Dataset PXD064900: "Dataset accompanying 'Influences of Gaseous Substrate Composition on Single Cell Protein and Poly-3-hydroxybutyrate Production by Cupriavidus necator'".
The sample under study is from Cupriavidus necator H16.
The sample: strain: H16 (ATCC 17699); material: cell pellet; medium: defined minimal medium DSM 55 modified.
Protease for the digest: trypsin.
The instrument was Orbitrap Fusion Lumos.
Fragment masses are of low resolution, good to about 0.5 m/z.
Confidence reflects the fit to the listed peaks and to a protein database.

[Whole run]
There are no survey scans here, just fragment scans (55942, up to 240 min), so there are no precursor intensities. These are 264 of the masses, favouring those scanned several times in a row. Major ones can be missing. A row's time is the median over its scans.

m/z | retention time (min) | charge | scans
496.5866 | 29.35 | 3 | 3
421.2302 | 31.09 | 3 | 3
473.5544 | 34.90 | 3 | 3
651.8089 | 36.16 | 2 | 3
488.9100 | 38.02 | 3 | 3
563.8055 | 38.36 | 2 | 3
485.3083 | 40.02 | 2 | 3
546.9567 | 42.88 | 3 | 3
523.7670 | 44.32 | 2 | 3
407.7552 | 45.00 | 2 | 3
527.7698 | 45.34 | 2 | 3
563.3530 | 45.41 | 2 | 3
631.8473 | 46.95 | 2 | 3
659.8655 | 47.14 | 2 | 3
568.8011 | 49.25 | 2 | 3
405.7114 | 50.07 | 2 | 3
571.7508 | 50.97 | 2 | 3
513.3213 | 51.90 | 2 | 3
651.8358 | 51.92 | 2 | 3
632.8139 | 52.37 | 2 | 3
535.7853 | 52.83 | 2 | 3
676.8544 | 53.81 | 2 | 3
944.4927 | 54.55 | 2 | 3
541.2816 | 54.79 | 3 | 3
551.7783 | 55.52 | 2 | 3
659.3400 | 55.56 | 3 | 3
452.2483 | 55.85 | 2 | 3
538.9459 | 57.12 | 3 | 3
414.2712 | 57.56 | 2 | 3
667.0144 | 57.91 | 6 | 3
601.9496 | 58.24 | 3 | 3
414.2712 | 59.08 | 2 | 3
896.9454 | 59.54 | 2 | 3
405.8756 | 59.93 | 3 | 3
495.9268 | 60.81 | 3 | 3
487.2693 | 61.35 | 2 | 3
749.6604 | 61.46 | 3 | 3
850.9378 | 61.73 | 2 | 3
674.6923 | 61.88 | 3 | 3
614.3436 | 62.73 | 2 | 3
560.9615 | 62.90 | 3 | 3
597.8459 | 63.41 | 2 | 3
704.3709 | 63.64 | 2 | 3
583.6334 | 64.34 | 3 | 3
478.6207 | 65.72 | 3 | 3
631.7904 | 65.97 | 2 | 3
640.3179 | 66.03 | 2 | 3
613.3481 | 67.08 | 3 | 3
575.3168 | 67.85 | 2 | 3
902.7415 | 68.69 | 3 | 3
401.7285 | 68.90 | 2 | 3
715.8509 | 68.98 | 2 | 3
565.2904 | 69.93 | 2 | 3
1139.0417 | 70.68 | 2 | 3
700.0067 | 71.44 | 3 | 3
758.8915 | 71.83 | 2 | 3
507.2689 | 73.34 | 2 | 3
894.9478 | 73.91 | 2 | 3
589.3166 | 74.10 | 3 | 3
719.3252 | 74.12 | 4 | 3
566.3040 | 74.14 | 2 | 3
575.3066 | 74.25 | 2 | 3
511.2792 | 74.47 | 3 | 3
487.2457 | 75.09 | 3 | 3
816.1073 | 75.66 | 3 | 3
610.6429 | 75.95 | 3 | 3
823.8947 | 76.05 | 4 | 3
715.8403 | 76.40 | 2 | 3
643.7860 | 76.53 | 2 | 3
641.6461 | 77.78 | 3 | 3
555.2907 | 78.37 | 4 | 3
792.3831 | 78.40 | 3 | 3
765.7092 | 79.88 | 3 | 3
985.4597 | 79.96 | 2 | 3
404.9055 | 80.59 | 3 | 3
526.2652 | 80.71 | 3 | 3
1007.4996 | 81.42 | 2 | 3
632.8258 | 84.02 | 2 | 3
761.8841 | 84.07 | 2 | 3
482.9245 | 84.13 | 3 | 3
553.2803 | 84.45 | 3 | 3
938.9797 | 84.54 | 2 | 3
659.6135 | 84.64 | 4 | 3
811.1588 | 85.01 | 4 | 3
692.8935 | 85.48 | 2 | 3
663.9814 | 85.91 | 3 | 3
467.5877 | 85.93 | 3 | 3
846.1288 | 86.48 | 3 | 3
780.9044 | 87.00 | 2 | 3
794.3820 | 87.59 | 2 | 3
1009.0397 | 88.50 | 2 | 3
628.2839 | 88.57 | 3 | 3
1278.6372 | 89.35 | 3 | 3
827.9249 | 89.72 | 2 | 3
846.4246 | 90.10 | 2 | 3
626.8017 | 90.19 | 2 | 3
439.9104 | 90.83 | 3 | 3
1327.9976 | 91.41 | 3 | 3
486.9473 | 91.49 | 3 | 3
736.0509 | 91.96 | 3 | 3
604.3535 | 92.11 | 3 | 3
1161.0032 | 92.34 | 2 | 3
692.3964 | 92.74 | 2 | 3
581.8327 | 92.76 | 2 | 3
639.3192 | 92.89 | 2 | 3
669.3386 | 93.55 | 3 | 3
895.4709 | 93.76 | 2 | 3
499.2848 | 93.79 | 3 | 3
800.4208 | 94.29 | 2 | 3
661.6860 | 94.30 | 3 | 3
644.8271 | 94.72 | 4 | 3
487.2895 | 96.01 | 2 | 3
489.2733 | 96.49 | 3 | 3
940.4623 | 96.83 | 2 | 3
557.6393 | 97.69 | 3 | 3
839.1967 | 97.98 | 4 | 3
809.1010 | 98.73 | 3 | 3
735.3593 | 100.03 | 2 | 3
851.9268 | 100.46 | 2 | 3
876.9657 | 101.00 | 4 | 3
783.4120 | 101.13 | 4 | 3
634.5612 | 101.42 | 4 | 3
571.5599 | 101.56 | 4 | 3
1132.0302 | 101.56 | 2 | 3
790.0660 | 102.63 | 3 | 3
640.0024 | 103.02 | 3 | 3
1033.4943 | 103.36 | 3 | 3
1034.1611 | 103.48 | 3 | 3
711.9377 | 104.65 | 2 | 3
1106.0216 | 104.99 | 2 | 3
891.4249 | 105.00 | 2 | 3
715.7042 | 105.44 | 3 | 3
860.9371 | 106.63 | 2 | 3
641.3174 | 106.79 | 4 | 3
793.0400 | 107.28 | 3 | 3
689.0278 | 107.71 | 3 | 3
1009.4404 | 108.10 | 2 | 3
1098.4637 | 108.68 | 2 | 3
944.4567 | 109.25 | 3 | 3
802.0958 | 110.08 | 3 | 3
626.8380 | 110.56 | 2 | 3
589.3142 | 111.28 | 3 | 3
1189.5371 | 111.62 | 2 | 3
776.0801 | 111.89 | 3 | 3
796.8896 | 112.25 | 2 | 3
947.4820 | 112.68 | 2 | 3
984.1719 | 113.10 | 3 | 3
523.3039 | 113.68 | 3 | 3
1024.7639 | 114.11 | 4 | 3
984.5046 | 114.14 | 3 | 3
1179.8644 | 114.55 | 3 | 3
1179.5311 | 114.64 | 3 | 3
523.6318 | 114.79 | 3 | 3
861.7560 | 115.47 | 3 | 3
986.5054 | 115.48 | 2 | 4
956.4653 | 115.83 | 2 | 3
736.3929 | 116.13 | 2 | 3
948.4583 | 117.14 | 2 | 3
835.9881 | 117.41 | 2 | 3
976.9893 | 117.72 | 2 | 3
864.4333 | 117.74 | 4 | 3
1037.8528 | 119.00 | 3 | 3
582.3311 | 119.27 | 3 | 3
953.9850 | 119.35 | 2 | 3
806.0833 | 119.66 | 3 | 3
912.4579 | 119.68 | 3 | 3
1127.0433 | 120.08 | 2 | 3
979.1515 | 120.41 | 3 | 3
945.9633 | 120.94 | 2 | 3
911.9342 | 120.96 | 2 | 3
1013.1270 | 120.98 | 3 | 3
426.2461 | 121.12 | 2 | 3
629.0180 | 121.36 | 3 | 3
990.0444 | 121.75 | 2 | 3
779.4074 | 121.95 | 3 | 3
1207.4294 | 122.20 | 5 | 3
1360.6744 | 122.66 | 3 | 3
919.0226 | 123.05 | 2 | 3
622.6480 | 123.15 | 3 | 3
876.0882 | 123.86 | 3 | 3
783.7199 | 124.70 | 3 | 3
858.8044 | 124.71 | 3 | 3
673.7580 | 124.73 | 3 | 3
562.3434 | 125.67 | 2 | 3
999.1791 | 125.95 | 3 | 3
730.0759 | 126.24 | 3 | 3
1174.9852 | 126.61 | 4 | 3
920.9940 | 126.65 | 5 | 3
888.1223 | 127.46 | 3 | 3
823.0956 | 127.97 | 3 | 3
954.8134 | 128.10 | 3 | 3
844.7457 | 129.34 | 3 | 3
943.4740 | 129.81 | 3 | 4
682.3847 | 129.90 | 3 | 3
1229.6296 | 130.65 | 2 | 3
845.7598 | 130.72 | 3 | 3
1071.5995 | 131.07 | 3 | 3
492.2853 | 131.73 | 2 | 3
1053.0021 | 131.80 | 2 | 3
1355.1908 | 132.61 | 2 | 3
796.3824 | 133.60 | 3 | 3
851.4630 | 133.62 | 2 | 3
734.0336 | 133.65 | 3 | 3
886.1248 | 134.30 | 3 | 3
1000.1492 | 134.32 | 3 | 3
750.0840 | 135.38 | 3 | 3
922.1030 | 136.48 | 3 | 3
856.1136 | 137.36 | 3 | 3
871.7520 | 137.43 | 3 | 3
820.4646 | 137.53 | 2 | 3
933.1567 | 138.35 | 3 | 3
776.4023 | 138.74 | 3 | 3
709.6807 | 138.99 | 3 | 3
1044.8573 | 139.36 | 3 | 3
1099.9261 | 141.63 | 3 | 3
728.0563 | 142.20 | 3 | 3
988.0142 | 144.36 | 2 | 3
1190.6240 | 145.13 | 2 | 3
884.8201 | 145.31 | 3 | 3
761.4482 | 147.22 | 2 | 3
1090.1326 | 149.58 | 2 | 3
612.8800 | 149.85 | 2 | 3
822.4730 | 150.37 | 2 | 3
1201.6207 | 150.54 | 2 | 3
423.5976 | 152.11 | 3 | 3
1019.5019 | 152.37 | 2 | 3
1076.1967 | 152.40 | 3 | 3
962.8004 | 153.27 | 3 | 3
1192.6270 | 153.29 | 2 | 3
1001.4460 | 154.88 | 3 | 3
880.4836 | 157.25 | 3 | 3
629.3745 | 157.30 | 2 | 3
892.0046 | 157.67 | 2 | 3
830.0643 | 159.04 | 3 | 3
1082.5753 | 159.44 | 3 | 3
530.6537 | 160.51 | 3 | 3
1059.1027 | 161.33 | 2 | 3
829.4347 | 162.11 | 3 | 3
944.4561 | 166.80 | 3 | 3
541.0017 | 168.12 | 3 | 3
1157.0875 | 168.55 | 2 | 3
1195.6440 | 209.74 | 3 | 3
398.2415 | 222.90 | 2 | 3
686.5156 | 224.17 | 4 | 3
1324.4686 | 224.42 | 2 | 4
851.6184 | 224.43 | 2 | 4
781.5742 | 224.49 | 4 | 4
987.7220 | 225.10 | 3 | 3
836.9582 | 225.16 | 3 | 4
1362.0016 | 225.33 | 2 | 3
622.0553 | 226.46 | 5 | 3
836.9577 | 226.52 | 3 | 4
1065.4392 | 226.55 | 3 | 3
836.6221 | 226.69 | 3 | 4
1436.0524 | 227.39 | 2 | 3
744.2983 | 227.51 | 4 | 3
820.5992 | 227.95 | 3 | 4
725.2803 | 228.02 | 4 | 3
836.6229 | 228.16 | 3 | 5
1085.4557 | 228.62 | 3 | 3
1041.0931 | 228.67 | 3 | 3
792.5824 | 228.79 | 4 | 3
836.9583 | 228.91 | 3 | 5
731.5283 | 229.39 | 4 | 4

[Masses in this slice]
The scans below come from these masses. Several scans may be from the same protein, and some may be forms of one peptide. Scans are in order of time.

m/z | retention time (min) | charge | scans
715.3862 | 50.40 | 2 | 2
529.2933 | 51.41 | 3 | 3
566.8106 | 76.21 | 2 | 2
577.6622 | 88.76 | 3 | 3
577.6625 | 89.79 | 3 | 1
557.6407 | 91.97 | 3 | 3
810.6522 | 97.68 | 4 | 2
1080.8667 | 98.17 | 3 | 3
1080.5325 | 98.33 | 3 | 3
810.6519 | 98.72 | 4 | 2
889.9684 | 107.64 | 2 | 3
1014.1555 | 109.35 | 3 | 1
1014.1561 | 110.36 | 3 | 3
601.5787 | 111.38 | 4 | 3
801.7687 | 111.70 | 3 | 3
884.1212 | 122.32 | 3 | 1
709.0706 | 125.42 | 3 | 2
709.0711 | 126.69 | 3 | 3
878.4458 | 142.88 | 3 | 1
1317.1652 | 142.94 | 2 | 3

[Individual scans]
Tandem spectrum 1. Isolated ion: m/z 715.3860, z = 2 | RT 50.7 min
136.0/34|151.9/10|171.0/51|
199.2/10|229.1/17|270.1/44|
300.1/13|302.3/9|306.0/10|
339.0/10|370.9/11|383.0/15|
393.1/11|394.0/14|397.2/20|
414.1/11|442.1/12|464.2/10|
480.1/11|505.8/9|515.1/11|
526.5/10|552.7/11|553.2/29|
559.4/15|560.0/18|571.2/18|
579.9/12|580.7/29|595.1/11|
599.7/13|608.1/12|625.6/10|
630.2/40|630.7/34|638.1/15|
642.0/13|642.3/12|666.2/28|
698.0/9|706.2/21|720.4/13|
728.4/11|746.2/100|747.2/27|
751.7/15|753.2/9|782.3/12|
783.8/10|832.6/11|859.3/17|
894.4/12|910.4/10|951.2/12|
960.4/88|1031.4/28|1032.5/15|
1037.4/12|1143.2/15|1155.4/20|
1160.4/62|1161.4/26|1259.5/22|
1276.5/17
ID: AVVEATLGEERQK 99%
Protein: 30S ribosomal protein S1 (rpsA, Q0KDH6)
Assignments:
746.2	y6
859.3	y7
960.4	y8
1031.4	y9
1160.4	y10
580.7	y10++
1259.5	y11
630.2	y11++
171.0	b2
270.1	b3
571.2	b6
1155.4	b11
642.3	b12++
414.1	y3-NH3
553.2	b6-H2O
666.2	b7-H2O
442.1	a5
706.2	parent-H2O++
747.2	y6 iso1
1032.5	y9 iso1
1161.4	y10 iso1

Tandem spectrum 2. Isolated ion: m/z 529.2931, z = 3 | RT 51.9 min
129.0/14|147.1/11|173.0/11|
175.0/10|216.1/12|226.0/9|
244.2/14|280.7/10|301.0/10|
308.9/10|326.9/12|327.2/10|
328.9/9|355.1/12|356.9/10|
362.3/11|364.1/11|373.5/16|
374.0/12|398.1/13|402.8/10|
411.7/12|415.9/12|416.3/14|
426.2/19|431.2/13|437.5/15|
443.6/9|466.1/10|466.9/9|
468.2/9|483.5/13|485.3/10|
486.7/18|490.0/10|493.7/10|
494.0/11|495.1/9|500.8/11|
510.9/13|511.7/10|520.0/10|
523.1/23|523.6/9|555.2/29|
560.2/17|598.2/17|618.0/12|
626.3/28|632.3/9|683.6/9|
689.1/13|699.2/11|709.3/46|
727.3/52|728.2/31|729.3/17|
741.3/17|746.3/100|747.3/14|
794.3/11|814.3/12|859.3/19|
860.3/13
Relative to scan 1, this peptide measures about 156.10 Da heavier. The peaks in common include that scan's y6 and y7. Shifted by that mass: that scan's b3 to 426.2 (b4 here), b6 to 727.3 (b7 here).
ID: RAVVEATLGEERQK 99%
Protein: 30S ribosomal protein S1 (rpsA, Q0KDH6)
Assignments:
147.1	y1
431.2	y3
560.2	y4
746.3	y6
859.3	y7
426.2	b4
555.2	b5
626.3	b6
727.3	b7
364.1	b7++
709.3	b7-H2O
129.0	y1-H2O or a1
728.2	b7 iso1
747.3	y6 iso1
860.3	y7 iso1

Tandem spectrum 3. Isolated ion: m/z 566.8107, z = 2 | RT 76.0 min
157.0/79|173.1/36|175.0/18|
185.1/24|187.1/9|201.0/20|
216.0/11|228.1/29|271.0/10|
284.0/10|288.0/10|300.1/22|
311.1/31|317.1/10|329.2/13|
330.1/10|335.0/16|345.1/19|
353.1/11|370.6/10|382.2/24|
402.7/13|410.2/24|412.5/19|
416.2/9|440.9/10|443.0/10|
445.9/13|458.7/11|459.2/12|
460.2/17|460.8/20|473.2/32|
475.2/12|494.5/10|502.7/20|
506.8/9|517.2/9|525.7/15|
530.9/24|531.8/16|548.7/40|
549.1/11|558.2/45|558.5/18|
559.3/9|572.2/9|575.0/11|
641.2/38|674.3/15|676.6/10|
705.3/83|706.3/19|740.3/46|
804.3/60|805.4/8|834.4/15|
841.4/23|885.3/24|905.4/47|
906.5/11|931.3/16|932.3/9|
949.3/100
ID: GGLTVM(+15.99)VNGIR 99%
Protein: 30S ribosomal protein S1 (rpsA, Q0KDH6)
Assignments:
175.0	y1
288.0	y2
345.1	y3
459.2	y4
558.2	y5
705.3	y6
353.1	y6++
804.3	y7
402.7	y7++
905.4	y8
228.1	b3
329.2	b4
674.3	b7
157.0	y1-H2O
311.1	b4-H2O
410.2	b5-H2O
706.3	y6 iso1
805.4	y7 iso1
906.5	y8 iso1

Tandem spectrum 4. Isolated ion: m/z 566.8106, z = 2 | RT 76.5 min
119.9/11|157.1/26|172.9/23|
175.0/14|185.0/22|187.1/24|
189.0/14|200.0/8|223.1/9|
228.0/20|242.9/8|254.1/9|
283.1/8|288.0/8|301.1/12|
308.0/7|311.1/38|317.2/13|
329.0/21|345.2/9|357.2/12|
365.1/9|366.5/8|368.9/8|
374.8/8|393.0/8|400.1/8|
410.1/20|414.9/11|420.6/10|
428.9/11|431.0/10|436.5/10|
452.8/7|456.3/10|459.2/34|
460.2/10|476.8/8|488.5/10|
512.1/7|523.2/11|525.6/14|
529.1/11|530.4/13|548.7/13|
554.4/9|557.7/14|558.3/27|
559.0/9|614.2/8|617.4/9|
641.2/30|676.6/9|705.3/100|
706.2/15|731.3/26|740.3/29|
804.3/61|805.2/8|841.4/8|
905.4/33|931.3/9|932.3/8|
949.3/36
Same precursor as scan 3. Shared peaks include that scan's y1, y2, y3, y4, y5, y6, y7 and y8.
ID: GGLTVM(+15.99)VNGIR 99%
Protein: 30S ribosomal protein S1 (rpsA, Q0KDH6)
Assignments:
175.0	y1
288.0	y2
345.2	y3
459.2	y4
558.3	y5
705.3	y6
804.3	y7
905.4	y8
228.0	b3
329.0	b4
311.1	b4-H2O
410.1	b5-H2O
200.0	a3
301.1	a4
400.1	a5
557.7	parent-H2O++
460.2	y4 iso1
706.2	y6 iso1
805.2	y7 iso1

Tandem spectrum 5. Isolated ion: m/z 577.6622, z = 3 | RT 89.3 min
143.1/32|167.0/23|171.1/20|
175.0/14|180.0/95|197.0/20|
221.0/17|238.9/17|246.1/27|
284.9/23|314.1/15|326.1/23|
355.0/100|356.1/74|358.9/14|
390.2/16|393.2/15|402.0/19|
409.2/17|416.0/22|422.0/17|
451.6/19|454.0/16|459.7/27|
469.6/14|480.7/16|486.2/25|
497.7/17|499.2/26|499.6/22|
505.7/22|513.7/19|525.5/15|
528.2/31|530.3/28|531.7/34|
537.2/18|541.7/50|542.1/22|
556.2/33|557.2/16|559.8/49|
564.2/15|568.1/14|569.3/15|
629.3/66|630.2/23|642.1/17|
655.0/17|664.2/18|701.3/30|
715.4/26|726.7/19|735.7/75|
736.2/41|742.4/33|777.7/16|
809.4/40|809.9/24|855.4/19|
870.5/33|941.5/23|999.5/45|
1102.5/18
ID: LM(+15.99)ETLKEGAIVNGIVK 99%
Protein: 30S ribosomal protein S1 (rpsA, Q0KDH6)
Assignments:
246.1	y2
180.0	y3++
530.3	y5
629.3	y6
742.4	y7
870.5	y9
999.5	y10
564.2	y11++
735.7	y14++
809.4	y15++
390.2	b3
459.7	b8++
1102.5	b10
486.2	b9-H2O++
630.2	y6 iso1

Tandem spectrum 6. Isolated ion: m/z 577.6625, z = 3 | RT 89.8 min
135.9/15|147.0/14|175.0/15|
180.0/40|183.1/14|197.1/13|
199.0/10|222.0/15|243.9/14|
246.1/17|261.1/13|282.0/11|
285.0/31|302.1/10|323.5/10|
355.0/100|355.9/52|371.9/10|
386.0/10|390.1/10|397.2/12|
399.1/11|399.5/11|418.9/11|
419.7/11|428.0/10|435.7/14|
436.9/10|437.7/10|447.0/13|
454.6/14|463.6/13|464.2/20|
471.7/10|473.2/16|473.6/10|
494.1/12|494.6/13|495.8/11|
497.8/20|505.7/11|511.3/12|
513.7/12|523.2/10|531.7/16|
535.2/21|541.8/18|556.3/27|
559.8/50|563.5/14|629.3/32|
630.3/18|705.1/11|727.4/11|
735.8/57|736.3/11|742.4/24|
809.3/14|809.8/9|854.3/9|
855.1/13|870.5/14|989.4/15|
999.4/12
The same precursor as scan 5. Shared peaks include scan 5's y2, y3++, y6, y7, y9, y10, y14++ and y15++.
ID: LM(+15.99)ETLKEGAIVNGIVK 99%
Protein: 30S ribosomal protein S1 (rpsA, Q0KDH6)
Assignments:
147.0	y1
246.1	y2
180.0	y3++
629.3	y6
742.4	y7
870.5	y9
435.7	y9++
999.4	y10
735.8	y14++
809.3	y15++
261.1	b2
390.1	b3
989.4	b9

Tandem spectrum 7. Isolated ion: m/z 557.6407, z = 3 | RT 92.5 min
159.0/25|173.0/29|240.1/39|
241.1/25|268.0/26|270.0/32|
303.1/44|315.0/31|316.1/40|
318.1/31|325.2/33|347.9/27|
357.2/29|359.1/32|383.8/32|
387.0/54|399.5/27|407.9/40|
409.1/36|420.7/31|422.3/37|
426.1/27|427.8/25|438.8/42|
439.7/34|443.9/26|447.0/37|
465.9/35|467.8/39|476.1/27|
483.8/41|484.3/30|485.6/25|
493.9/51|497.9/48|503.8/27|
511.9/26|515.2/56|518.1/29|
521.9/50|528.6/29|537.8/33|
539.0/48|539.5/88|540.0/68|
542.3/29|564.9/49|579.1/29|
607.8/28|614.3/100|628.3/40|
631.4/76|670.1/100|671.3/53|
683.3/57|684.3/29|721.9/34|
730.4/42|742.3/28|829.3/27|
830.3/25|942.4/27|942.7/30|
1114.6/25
ID: EGEQITALVVNVDRK 99%
Protein: 30S ribosomal protein S1 (rpsA, Q0KDH6)
Assignments:
303.1	y2
631.4	y5
730.4	y6
829.3	y7
942.7	y8
315.0	y8+++
1114.6	y10
614.3	y11++
316.1	b3
443.9	b4
426.1	b4-H2O
511.9	b10-H2O++
159.0	a2

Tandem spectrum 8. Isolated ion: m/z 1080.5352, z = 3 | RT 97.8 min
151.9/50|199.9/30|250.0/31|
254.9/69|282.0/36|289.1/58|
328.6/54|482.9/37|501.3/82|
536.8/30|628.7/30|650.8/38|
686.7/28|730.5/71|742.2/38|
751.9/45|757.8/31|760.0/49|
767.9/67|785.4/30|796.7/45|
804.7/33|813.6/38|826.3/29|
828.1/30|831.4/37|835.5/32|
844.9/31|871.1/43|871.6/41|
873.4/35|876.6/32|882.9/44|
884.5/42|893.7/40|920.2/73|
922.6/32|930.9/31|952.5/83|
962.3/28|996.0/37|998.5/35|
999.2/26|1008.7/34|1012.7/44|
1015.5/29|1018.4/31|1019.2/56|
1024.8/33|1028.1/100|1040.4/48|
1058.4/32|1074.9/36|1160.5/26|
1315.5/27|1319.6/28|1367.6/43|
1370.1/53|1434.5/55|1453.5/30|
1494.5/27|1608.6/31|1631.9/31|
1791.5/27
ID: AKDSAEQQEAM(+15.99)QKFQADTGTAGTTNLGALLK 90%
Protein: 30S ribosomal protein S1 (rpsA, Q0KDH6)
Assignments:
501.3	y5
1631.9	y17
1018.4	y20++
1319.6	y25++
199.9	b2
730.5	b7
1608.6	b14
962.3	b17++
1012.7	b18++
1370.1	b26++
1434.5	b28++
1315.5	b12-H2O
751.9	y22+++ or b21+++
804.7	b23+++ or b14++
1058.4	b10 or y11
1074.9	parent-H2O+++

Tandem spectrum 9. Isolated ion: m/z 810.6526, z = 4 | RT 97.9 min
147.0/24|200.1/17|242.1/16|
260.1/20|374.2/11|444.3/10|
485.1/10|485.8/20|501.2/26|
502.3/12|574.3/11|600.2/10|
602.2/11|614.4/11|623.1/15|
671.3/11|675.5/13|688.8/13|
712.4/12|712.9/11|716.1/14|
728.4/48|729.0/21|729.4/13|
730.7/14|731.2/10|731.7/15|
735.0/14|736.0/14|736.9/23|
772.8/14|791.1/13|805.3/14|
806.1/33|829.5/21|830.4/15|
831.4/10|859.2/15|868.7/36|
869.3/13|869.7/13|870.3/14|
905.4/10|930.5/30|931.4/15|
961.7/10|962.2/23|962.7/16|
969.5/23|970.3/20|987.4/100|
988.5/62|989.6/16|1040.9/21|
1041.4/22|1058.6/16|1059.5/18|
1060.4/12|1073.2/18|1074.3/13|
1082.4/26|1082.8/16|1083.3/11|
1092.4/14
ID: AKDSAEQQEAM(+15.99)QKFQADTGTAGTTNLGALLK 99%
Protein: 30S ribosomal protein S1 (rpsA, Q0KDH6)
Assignments:
147.0	y1
260.1	y2
444.3	y4
501.2	y5
614.4	y6
728.4	y7
829.5	y8
930.5	y9
1058.6	y11
200.1	b2
602.2	b6
987.4	b9
868.7	b15++
1040.9	b19++
969.5	y10-H2O
374.2	a4
574.3	a6
806.1	parent-H2O++++
502.3	y5 iso1
931.4	y9 iso1
988.5	b9 iso1

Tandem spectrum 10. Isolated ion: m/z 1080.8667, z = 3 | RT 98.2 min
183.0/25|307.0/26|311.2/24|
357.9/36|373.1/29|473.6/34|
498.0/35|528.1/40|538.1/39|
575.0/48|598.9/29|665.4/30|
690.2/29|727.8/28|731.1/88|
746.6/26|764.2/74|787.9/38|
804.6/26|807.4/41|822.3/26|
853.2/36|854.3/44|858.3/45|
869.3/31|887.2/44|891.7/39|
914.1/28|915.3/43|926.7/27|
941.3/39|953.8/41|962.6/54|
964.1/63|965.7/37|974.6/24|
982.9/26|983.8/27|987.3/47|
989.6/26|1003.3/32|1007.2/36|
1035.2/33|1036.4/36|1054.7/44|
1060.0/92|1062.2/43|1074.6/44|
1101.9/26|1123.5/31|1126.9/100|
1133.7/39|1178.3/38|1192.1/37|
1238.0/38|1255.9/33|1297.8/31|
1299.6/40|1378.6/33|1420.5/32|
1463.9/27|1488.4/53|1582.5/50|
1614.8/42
ID: AKDSAEQQEAM(+15.99)QKFQADTGTAGTTNLGALLK at M+1 45%
Protein: 30S ribosomal protein S1 (rpsA, Q0KDH6), if the peptide is right
Assignments:
373.1	y3
953.8	y19++
1192.1	y23++
1255.9	y24++
858.3	b8
731.1	b13++
869.3	b15++
914.1	b26+++
183.0	b2-NH3
804.6	b23+++ or b14++
987.3	b9 or y10
1126.9	b21++ or y22++
1074.6	parent-H2O+++

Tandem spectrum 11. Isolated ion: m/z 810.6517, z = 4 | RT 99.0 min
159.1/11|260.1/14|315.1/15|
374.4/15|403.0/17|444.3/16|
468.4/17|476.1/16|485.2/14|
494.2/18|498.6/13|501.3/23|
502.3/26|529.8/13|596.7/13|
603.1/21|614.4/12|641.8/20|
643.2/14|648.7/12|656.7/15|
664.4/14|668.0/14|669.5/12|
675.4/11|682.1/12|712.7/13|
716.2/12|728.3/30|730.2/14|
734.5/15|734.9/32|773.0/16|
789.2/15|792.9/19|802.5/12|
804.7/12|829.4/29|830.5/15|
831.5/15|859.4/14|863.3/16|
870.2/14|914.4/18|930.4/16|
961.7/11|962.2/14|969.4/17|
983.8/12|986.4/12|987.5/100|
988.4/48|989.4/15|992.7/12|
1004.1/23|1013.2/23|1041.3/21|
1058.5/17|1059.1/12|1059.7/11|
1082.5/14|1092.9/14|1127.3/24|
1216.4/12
Same precursor as scan 9. Shared peaks include scan 9's y2, y4, y5, y6, y7, y8, y9 and y11.
ID: AKDSAEQQEAM(+15.99)QKFQADTGTAGTTNLGALLK 99%
Protein: 30S ribosomal protein S1 (rpsA, Q0KDH6)
Assignments:
260.1	y2
444.3	y4
501.3	y5
614.4	y6
728.3	y7
829.4	y8
930.4	y9
987.5	y10
1058.5	y11
315.1	b3
730.2	b7
494.2	b9++ or y10++
529.8	b10++ or y11++
1041.3	b10-NH3 or b19++
1082.5	b20-H2O++ or y21-H2O++
1127.3	y22++ or b21++
830.5	y8 iso1
988.4	y10 iso1

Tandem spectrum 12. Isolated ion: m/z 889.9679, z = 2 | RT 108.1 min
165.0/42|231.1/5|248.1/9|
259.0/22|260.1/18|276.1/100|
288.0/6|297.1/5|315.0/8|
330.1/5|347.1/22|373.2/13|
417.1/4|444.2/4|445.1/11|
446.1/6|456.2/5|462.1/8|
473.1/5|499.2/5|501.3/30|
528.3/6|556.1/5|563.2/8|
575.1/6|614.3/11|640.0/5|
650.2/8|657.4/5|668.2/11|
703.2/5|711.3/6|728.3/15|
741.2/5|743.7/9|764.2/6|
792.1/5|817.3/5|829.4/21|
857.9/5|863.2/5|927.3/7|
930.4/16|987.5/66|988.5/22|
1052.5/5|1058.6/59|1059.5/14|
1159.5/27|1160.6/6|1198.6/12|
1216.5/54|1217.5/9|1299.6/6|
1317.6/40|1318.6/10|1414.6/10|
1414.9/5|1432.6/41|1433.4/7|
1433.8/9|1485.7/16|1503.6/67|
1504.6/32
Against scan 11, the neutral mass is about 1460.66 Da lighter. Recurring here: scan 11's y5, y6, y7, y8, y9, y10 and y11.
ID: FQADTGTAGTTNLGALLK 99%
Protein: 30S ribosomal protein S1 (rpsA, Q0KDH6)
Assignments:
373.2	y3
501.3	y5
614.3	y6
728.3	y7
829.4	y8
930.4	y9
987.5	y10
1058.6	y11
1159.5	y12
1216.5	y13
1317.6	y14
1432.6	y15
1503.6	y16
276.1	b2
347.1	b3
462.1	b4
563.2	b5
792.1	b8
711.3	y7-NH3
1198.6	y13-H2O
1299.6	y14-H2O
650.2	y14-H2O++
1414.6	y15-H2O
1485.7	y16-H2O
259.0	b2-NH3
330.1	b3-NH3
445.1	b4-NH3
703.2	b7-H2O
248.1	a2
764.2	a8
988.5	y10 iso1
1059.5	y11 iso1
1160.6	y12 iso1
1217.5	y13 iso1
1318.6	y14 iso1
1433.4	y15 iso1
1504.6	y16 iso1

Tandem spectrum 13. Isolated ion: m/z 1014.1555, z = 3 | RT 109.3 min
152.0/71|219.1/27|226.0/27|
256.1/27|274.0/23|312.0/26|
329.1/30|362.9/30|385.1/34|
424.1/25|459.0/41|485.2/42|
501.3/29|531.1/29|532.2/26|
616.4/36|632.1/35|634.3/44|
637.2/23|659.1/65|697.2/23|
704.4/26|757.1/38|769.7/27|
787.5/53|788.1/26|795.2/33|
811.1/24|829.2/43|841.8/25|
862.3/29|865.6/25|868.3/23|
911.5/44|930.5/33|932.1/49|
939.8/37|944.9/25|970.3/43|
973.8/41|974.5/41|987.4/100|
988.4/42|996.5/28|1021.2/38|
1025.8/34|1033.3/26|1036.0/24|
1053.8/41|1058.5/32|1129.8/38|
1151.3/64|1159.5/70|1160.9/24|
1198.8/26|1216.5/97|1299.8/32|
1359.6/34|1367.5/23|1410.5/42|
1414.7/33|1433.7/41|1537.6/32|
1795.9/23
Relative to scan 11, this peptide measures about 199.13 Da lighter. Shared peaks include scan 11's y5, y8, y9, y10 and y11. Shifted by that mass: scan 11's b7 to 531.1 (b5 here).
ID: DSAEQQEAM(+15.99)QKFQADTGTAGTTNLGALLK 99%
Protein: 30S ribosomal protein S1 (rpsA, Q0KDH6)
Assignments:
501.3	y5
829.2	y8
930.5	y9
987.4	y10
1058.5	y11
1159.5	y12
1216.5	y13
274.0	b3
531.1	b5
659.1	b6
788.1	b7
632.1	b11++
1537.6	b13
769.7	b13++
862.3	b15++
944.9	y19-H2O++
988.4	y10 iso1

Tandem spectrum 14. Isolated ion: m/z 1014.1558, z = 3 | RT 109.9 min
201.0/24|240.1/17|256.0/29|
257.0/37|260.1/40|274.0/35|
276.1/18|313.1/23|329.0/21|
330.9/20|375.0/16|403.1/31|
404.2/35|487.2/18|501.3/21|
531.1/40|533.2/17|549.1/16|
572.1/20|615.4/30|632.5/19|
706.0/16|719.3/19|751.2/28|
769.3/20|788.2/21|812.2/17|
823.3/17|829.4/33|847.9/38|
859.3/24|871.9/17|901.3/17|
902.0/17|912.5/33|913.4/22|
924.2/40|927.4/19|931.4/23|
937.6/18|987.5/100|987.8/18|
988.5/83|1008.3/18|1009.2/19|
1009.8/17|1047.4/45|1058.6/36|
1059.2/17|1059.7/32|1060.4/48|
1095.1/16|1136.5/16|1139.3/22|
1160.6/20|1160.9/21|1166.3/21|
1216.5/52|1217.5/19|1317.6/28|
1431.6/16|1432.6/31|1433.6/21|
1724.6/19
Same precursor as scan 13. Shared peaks include scan 13's b5, b7, b13++, y5, y8, y10, y11 and y13.
ID: DSAEQQEAM(+15.99)QKFQADTGTAGTTNLGALLK 99%
Protein: 30S ribosomal protein S1 (rpsA, Q0KDH6)
Assignments:
260.1	y2
501.3	y5
829.4	y8
987.5	y10
1058.6	y11
1216.5	y13
1317.6	y14
1432.6	y15
274.0	b3
403.1	b4
531.1	b5
788.2	b7
859.3	b8
769.3	b13++
256.0	b3-H2O
375.0	a4
912.5	b16++ or y9-H2O
1047.4	b20-H2O++ or b20-NH3++
1008.3	parent-H2O+++
1217.5	y13 iso1
1433.6	y15 iso1

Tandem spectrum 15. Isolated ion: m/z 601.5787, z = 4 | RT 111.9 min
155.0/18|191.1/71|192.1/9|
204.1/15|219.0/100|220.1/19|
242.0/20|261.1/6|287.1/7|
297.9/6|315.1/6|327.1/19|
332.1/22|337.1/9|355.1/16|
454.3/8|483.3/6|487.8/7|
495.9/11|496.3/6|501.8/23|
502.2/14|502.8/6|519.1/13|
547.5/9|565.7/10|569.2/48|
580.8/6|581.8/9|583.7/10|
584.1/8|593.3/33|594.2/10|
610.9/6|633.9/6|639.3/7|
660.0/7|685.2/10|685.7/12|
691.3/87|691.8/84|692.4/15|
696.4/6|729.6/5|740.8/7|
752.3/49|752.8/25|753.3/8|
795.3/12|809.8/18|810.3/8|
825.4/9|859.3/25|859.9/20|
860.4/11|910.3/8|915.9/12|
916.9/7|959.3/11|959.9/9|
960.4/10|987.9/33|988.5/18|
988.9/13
ID: AFLPGSLVDVRPIKDTTPYEGK 99%
Protein: 30S ribosomal protein S1 (rpsA, Q0KDH6)
Assignments:
204.1	y2
496.3	y4
593.3	y5
795.3	y7
910.3	y8
752.3	y13++
809.8	y14++
859.3	y15++
915.9	y16++
959.3	y17++
987.9	y18++
691.8	y19+++
219.0	b2
332.1	b3
569.2	b11-H2O++
191.1	a2
594.2	y5 iso1

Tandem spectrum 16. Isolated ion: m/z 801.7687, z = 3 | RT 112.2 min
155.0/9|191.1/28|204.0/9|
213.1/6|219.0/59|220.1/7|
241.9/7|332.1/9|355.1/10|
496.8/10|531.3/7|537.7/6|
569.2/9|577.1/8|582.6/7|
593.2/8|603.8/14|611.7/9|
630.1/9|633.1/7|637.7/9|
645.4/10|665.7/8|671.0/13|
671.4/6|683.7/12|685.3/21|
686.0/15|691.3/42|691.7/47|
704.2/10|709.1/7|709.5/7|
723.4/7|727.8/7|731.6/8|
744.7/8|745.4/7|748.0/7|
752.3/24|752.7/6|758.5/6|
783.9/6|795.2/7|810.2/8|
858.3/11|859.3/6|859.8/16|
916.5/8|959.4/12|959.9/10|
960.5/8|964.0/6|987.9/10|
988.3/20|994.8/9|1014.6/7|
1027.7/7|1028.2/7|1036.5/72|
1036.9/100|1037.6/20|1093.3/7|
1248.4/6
Same neutral mass as scan 15, at another charge and at about the same time. Shared peaks include scan 15's y5, y7, y13++, y14++, y15++, y17++, y18++ and y19+++.
ID: AFLPGSLVDVRPIKDTTPYEGK 99%
Protein: 30S ribosomal protein S1 (rpsA, Q0KDH6)
Assignments:
204.0	y2
593.2	y5
795.2	y7
1248.4	y11
752.3	y13++
810.2	y14++
859.8	y15++
959.4	y17++
988.3	y18++
1036.9	y19++
691.7	y19+++
1093.3	y20++
219.0	b2
332.1	b3
683.7	b13++
569.2	b11-H2O++
191.1	a2

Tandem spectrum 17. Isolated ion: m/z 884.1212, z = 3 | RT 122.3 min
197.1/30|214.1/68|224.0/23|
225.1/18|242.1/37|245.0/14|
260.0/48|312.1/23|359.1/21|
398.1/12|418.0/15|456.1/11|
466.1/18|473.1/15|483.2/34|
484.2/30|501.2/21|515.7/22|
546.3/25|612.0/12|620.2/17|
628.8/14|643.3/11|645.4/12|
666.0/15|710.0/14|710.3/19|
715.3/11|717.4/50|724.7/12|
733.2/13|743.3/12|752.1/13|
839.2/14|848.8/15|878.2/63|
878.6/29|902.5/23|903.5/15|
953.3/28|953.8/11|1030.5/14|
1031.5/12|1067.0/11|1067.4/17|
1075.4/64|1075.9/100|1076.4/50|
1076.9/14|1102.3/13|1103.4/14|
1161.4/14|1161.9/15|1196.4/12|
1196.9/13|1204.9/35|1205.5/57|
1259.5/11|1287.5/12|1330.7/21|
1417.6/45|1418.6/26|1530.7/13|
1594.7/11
ID: QLSGDPFNNFISANDKGSLVQGTIK 99%
Protein: 30S ribosomal protein S1 (rpsA, Q0KDH6)
Assignments:
260.0	y2
546.3	y5
645.4	y6
902.5	y9
1030.5	y10
515.7	y10++
1259.5	y12
1330.7	y13
666.0	y13++
1417.6	y14
1530.7	y15
953.3	y18++
1075.9	y20++
717.4	y20+++
1161.9	y22++
1205.5	y23++
242.1	b2
501.2	b5
224.0	b2-H2O
312.1	b3-NH3
483.2	b5-H2O
1102.3	b10-H2O
1103.4	b10-NH3
214.1	a2
878.2	parent-H2O+++
1031.5	y10 iso1
1418.6	y14 iso1

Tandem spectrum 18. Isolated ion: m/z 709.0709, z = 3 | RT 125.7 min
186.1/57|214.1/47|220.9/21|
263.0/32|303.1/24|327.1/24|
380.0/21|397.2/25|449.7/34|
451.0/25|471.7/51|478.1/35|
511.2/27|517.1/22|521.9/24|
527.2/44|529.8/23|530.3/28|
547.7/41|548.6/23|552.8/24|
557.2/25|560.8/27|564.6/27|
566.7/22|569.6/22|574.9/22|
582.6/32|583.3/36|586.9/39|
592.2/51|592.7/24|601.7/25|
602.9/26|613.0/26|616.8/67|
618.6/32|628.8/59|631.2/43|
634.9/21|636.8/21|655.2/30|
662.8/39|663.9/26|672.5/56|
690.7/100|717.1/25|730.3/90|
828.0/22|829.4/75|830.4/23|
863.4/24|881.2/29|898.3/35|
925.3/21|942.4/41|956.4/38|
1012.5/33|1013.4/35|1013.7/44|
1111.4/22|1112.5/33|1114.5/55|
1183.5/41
Against scan 7, the neutral mass is about 454.29 Da heavier. The peaks in common include scan 7's y2, y5, y6, y7, y8 and y10. Shifted by that mass: that scan's b4 to 898.3 (b8 here).
ID: NVLKEGEQITALVVNVDRK 99%
Protein: 30S ribosomal protein S1 (rpsA, Q0KDH6)
Assignments:
303.1	y2
517.1	y4
631.2	y5
730.3	y6
829.4	y7
942.4	y8
471.7	y8++
1013.4	y9
1114.5	y10
956.4	y17++
214.1	b2
327.1	b3
898.3	b8
449.7	b8++
1112.5	b10
1183.5	b11
592.2	b11++
186.1	a2
830.4	y7 iso1

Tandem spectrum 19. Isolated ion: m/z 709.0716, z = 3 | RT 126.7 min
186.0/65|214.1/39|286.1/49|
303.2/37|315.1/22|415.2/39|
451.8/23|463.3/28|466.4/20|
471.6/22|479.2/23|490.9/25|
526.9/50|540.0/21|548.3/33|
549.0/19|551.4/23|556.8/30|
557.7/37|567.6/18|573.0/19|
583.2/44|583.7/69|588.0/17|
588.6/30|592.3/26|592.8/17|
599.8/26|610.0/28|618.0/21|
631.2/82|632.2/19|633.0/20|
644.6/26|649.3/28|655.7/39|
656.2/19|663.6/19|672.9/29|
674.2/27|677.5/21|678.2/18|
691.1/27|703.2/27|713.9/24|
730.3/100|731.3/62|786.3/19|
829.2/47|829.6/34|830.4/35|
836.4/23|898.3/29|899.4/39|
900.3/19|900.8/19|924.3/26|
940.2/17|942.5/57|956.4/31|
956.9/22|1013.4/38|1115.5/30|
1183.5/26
The same precursor as scan 18. The peaks in common include scan 18's b11++, y2, y5, y6, y7, y8, y9 and y17++.
ID: NVLKEGEQITALVVNVDRK 99%
Protein: 30S ribosomal protein S1 (rpsA, Q0KDH6)
Assignments:
303.2	y2
631.2	y5
730.3	y6
829.2	y7
415.2	y7++
942.5	y8
1013.4	y9
678.2	y12++
836.4	y15++
956.4	y17++
214.1	b2
898.3	b8
556.8	b10++
1183.5	b11
592.3	b11++
649.3	b12++
583.2	b11-H2O++
186.0	a2
557.7	y10++ or y15+++
703.2	parent-H2O+++
632.2	y5 iso1
731.3	y6 iso1

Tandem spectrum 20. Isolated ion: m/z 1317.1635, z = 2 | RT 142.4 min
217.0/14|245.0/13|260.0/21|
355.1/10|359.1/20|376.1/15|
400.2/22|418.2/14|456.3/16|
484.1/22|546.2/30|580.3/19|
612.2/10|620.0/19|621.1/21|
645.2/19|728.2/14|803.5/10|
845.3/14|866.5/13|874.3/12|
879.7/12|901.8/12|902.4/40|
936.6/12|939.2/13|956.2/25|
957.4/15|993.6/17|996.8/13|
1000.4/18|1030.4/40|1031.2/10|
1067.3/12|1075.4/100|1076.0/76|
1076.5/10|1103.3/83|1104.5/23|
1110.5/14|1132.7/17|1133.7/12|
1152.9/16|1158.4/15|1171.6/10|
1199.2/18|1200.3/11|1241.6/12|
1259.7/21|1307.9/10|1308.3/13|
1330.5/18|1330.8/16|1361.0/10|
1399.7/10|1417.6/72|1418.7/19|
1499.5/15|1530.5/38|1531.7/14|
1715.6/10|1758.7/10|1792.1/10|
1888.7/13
Relative to scan 17, this peptide measures about 17.03 Da lighter. The peaks in common include that scan's y5, y6, y9, y10, y12, y13, y14 and y15. Shifted by that mass: scan 17's b5 to 484.1.
ID: (-17.03)-QLSGDPFNNFISANDKGSLVQGTIK 99%
Protein: 30S ribosomal protein S1 (rpsA, Q0KDH6)
Assignments:
260.0	y2
418.2	y4
546.2	y5
645.2	y6
845.3	y8
902.4	y9
1030.4	y10
1259.7	y12
1330.5	y13
1417.6	y14
1530.5	y15
1075.4	y20++
484.1	b5
728.2	b7
956.2	b9
1103.3	b10
866.5	b16++
400.2	y4-H2O
1241.6	y12-H2O
1399.7	y14-H2O
939.2	b9-NH3
1199.2	b11-NH3
1308.3	parent-H2O++
957.4	b9 iso1
1200.3	b11-NH3 iso1
1418.7	y14 iso1
1531.7	y15 iso1

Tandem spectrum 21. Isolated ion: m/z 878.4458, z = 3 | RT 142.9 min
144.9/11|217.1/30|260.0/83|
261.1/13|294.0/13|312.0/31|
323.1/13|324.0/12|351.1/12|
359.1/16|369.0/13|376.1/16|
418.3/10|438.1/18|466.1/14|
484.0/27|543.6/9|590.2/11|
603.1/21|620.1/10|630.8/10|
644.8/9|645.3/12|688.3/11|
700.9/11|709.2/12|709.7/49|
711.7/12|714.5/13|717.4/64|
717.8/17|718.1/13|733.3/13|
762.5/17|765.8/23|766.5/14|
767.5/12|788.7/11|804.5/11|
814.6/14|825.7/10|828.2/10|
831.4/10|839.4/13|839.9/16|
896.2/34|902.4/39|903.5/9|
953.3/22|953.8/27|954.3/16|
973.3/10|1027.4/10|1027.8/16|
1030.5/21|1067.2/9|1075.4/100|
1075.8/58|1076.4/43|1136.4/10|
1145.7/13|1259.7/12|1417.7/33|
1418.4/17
Same neutral mass as scan 20, in a different charge state and at about the same time. Recurring here: scan 20's b5, y2, y6, y9, y10, y14 and y20++.
ID: (-17.03)-QLSGDPFNNFISANDKGSLVQGTIK 99%
Protein: 30S ribosomal protein S1 (rpsA, Q0KDH6)
Assignments:
260.0	y2
645.3	y6
323.1	y6++
902.4	y9
1030.5	y10
1417.7	y14
709.7	y14++
765.8	y15++
839.9	y16++
896.2	y17++
953.8	y18++
1027.4	y19++
1075.4	y20++
717.4	y20+++
312.0	b3
369.0	b4
484.0	b5
294.0	b3-H2O
351.1	b4-H2O
466.1	b5-H2O
903.5	y9 iso1

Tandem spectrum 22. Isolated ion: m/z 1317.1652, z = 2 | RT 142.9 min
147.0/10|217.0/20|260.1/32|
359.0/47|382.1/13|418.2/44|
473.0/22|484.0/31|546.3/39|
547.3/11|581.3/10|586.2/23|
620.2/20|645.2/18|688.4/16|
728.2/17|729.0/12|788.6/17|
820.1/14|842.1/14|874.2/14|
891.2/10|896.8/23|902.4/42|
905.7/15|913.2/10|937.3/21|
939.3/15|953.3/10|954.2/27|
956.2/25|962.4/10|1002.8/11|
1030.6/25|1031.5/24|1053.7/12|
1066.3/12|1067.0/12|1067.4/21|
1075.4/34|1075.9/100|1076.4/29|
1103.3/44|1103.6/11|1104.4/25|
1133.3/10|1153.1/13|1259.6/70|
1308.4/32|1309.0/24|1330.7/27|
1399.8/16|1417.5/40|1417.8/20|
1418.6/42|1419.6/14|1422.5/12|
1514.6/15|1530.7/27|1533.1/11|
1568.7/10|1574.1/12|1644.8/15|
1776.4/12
Same neutral mass as scan 21, at another charge and at about the same time. The peaks in common include scan 21's b5, y2, y6, y9, y10 and y14.
ID: (-17.03)-QLSGDPFNNFISANDKGSLVQGTIK 99%
Protein: 30S ribosomal protein S1 (rpsA, Q0KDH6)
Assignments:
147.0	y1
260.1	y2
418.2	y4
546.3	y5
645.2	y6
902.4	y9
1030.6	y10
1259.6	y12
1330.7	y13
1417.5	y14
1530.7	y15
953.3	y18++
1075.9	y20++
1133.3	y21++
484.0	b5
581.3	b6
728.2	b7
842.1	b8
956.2	b9
1103.3	b10
939.3	b9-NH3
1308.4	parent-H2O++
547.3	y5 iso1

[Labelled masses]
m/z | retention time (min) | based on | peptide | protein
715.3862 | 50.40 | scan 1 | AVVEATLGEERQK | rpsA
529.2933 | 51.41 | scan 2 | RAVVEATLGEERQK | rpsA
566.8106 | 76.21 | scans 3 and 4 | GGLTVM(+15.99)VNGIR | rpsA
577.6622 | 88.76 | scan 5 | LM(+15.99)ETLKEGAIVNGIVK | rpsA
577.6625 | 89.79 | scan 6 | LM(+15.99)ETLKEGAIVNGIVK | rpsA
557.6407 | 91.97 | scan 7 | EGEQITALVVNVDRK | rpsA
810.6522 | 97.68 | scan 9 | AKDSAEQQEAM(+15.99)QKFQADTGTAGTTNLGALLK | rpsA
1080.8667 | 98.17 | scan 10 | AKDSAEQQEAM(+15.99)QKFQADTGTAGTTNLGALLK at M+1 (only a guess) | rpsA, if the peptide is right
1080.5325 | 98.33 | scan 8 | AKDSAEQQEAM(+15.99)QKFQADTGTAGTTNLGALLK | rpsA
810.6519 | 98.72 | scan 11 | AKDSAEQQEAM(+15.99)QKFQADTGTAGTTNLGALLK | rpsA
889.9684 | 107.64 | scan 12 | FQADTGTAGTTNLGALLK | rpsA
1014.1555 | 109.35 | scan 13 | DSAEQQEAM(+15.99)QKFQADTGTAGTTNLGALLK | rpsA
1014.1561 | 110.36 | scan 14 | DSAEQQEAM(+15.99)QKFQADTGTAGTTNLGALLK | rpsA
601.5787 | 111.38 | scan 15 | AFLPGSLVDVRPIKDTTPYEGK | rpsA
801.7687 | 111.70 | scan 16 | AFLPGSLVDVRPIKDTTPYEGK | rpsA
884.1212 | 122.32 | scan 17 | QLSGDPFNNFISANDKGSLVQGTIK | rpsA
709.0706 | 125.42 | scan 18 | NVLKEGEQITALVVNVDRK | rpsA
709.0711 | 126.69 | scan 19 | NVLKEGEQITALVVNVDRK | rpsA
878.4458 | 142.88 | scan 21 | (-17.03)-QLSGDPFNNFISANDKGSLVQGTIK | rpsA
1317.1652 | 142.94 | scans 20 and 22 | (-17.03)-QLSGDPFNNFISANDKGSLVQGTIK | rpsA

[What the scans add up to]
- Scans 1, 2, 3, 4, 5, 6, 7, 8, 9, 11, 12, 13, 14, 15, 16, 17, 18, 19, 20, 21 and 22: 11 peptides of 30S ribosomal protein S1 (rpsA, Q0KDH6). These scans cover residues 123-155, 176-205, 440-464, 498-516 and 526-556 of its 564 residues. Scan 10 may belong here too.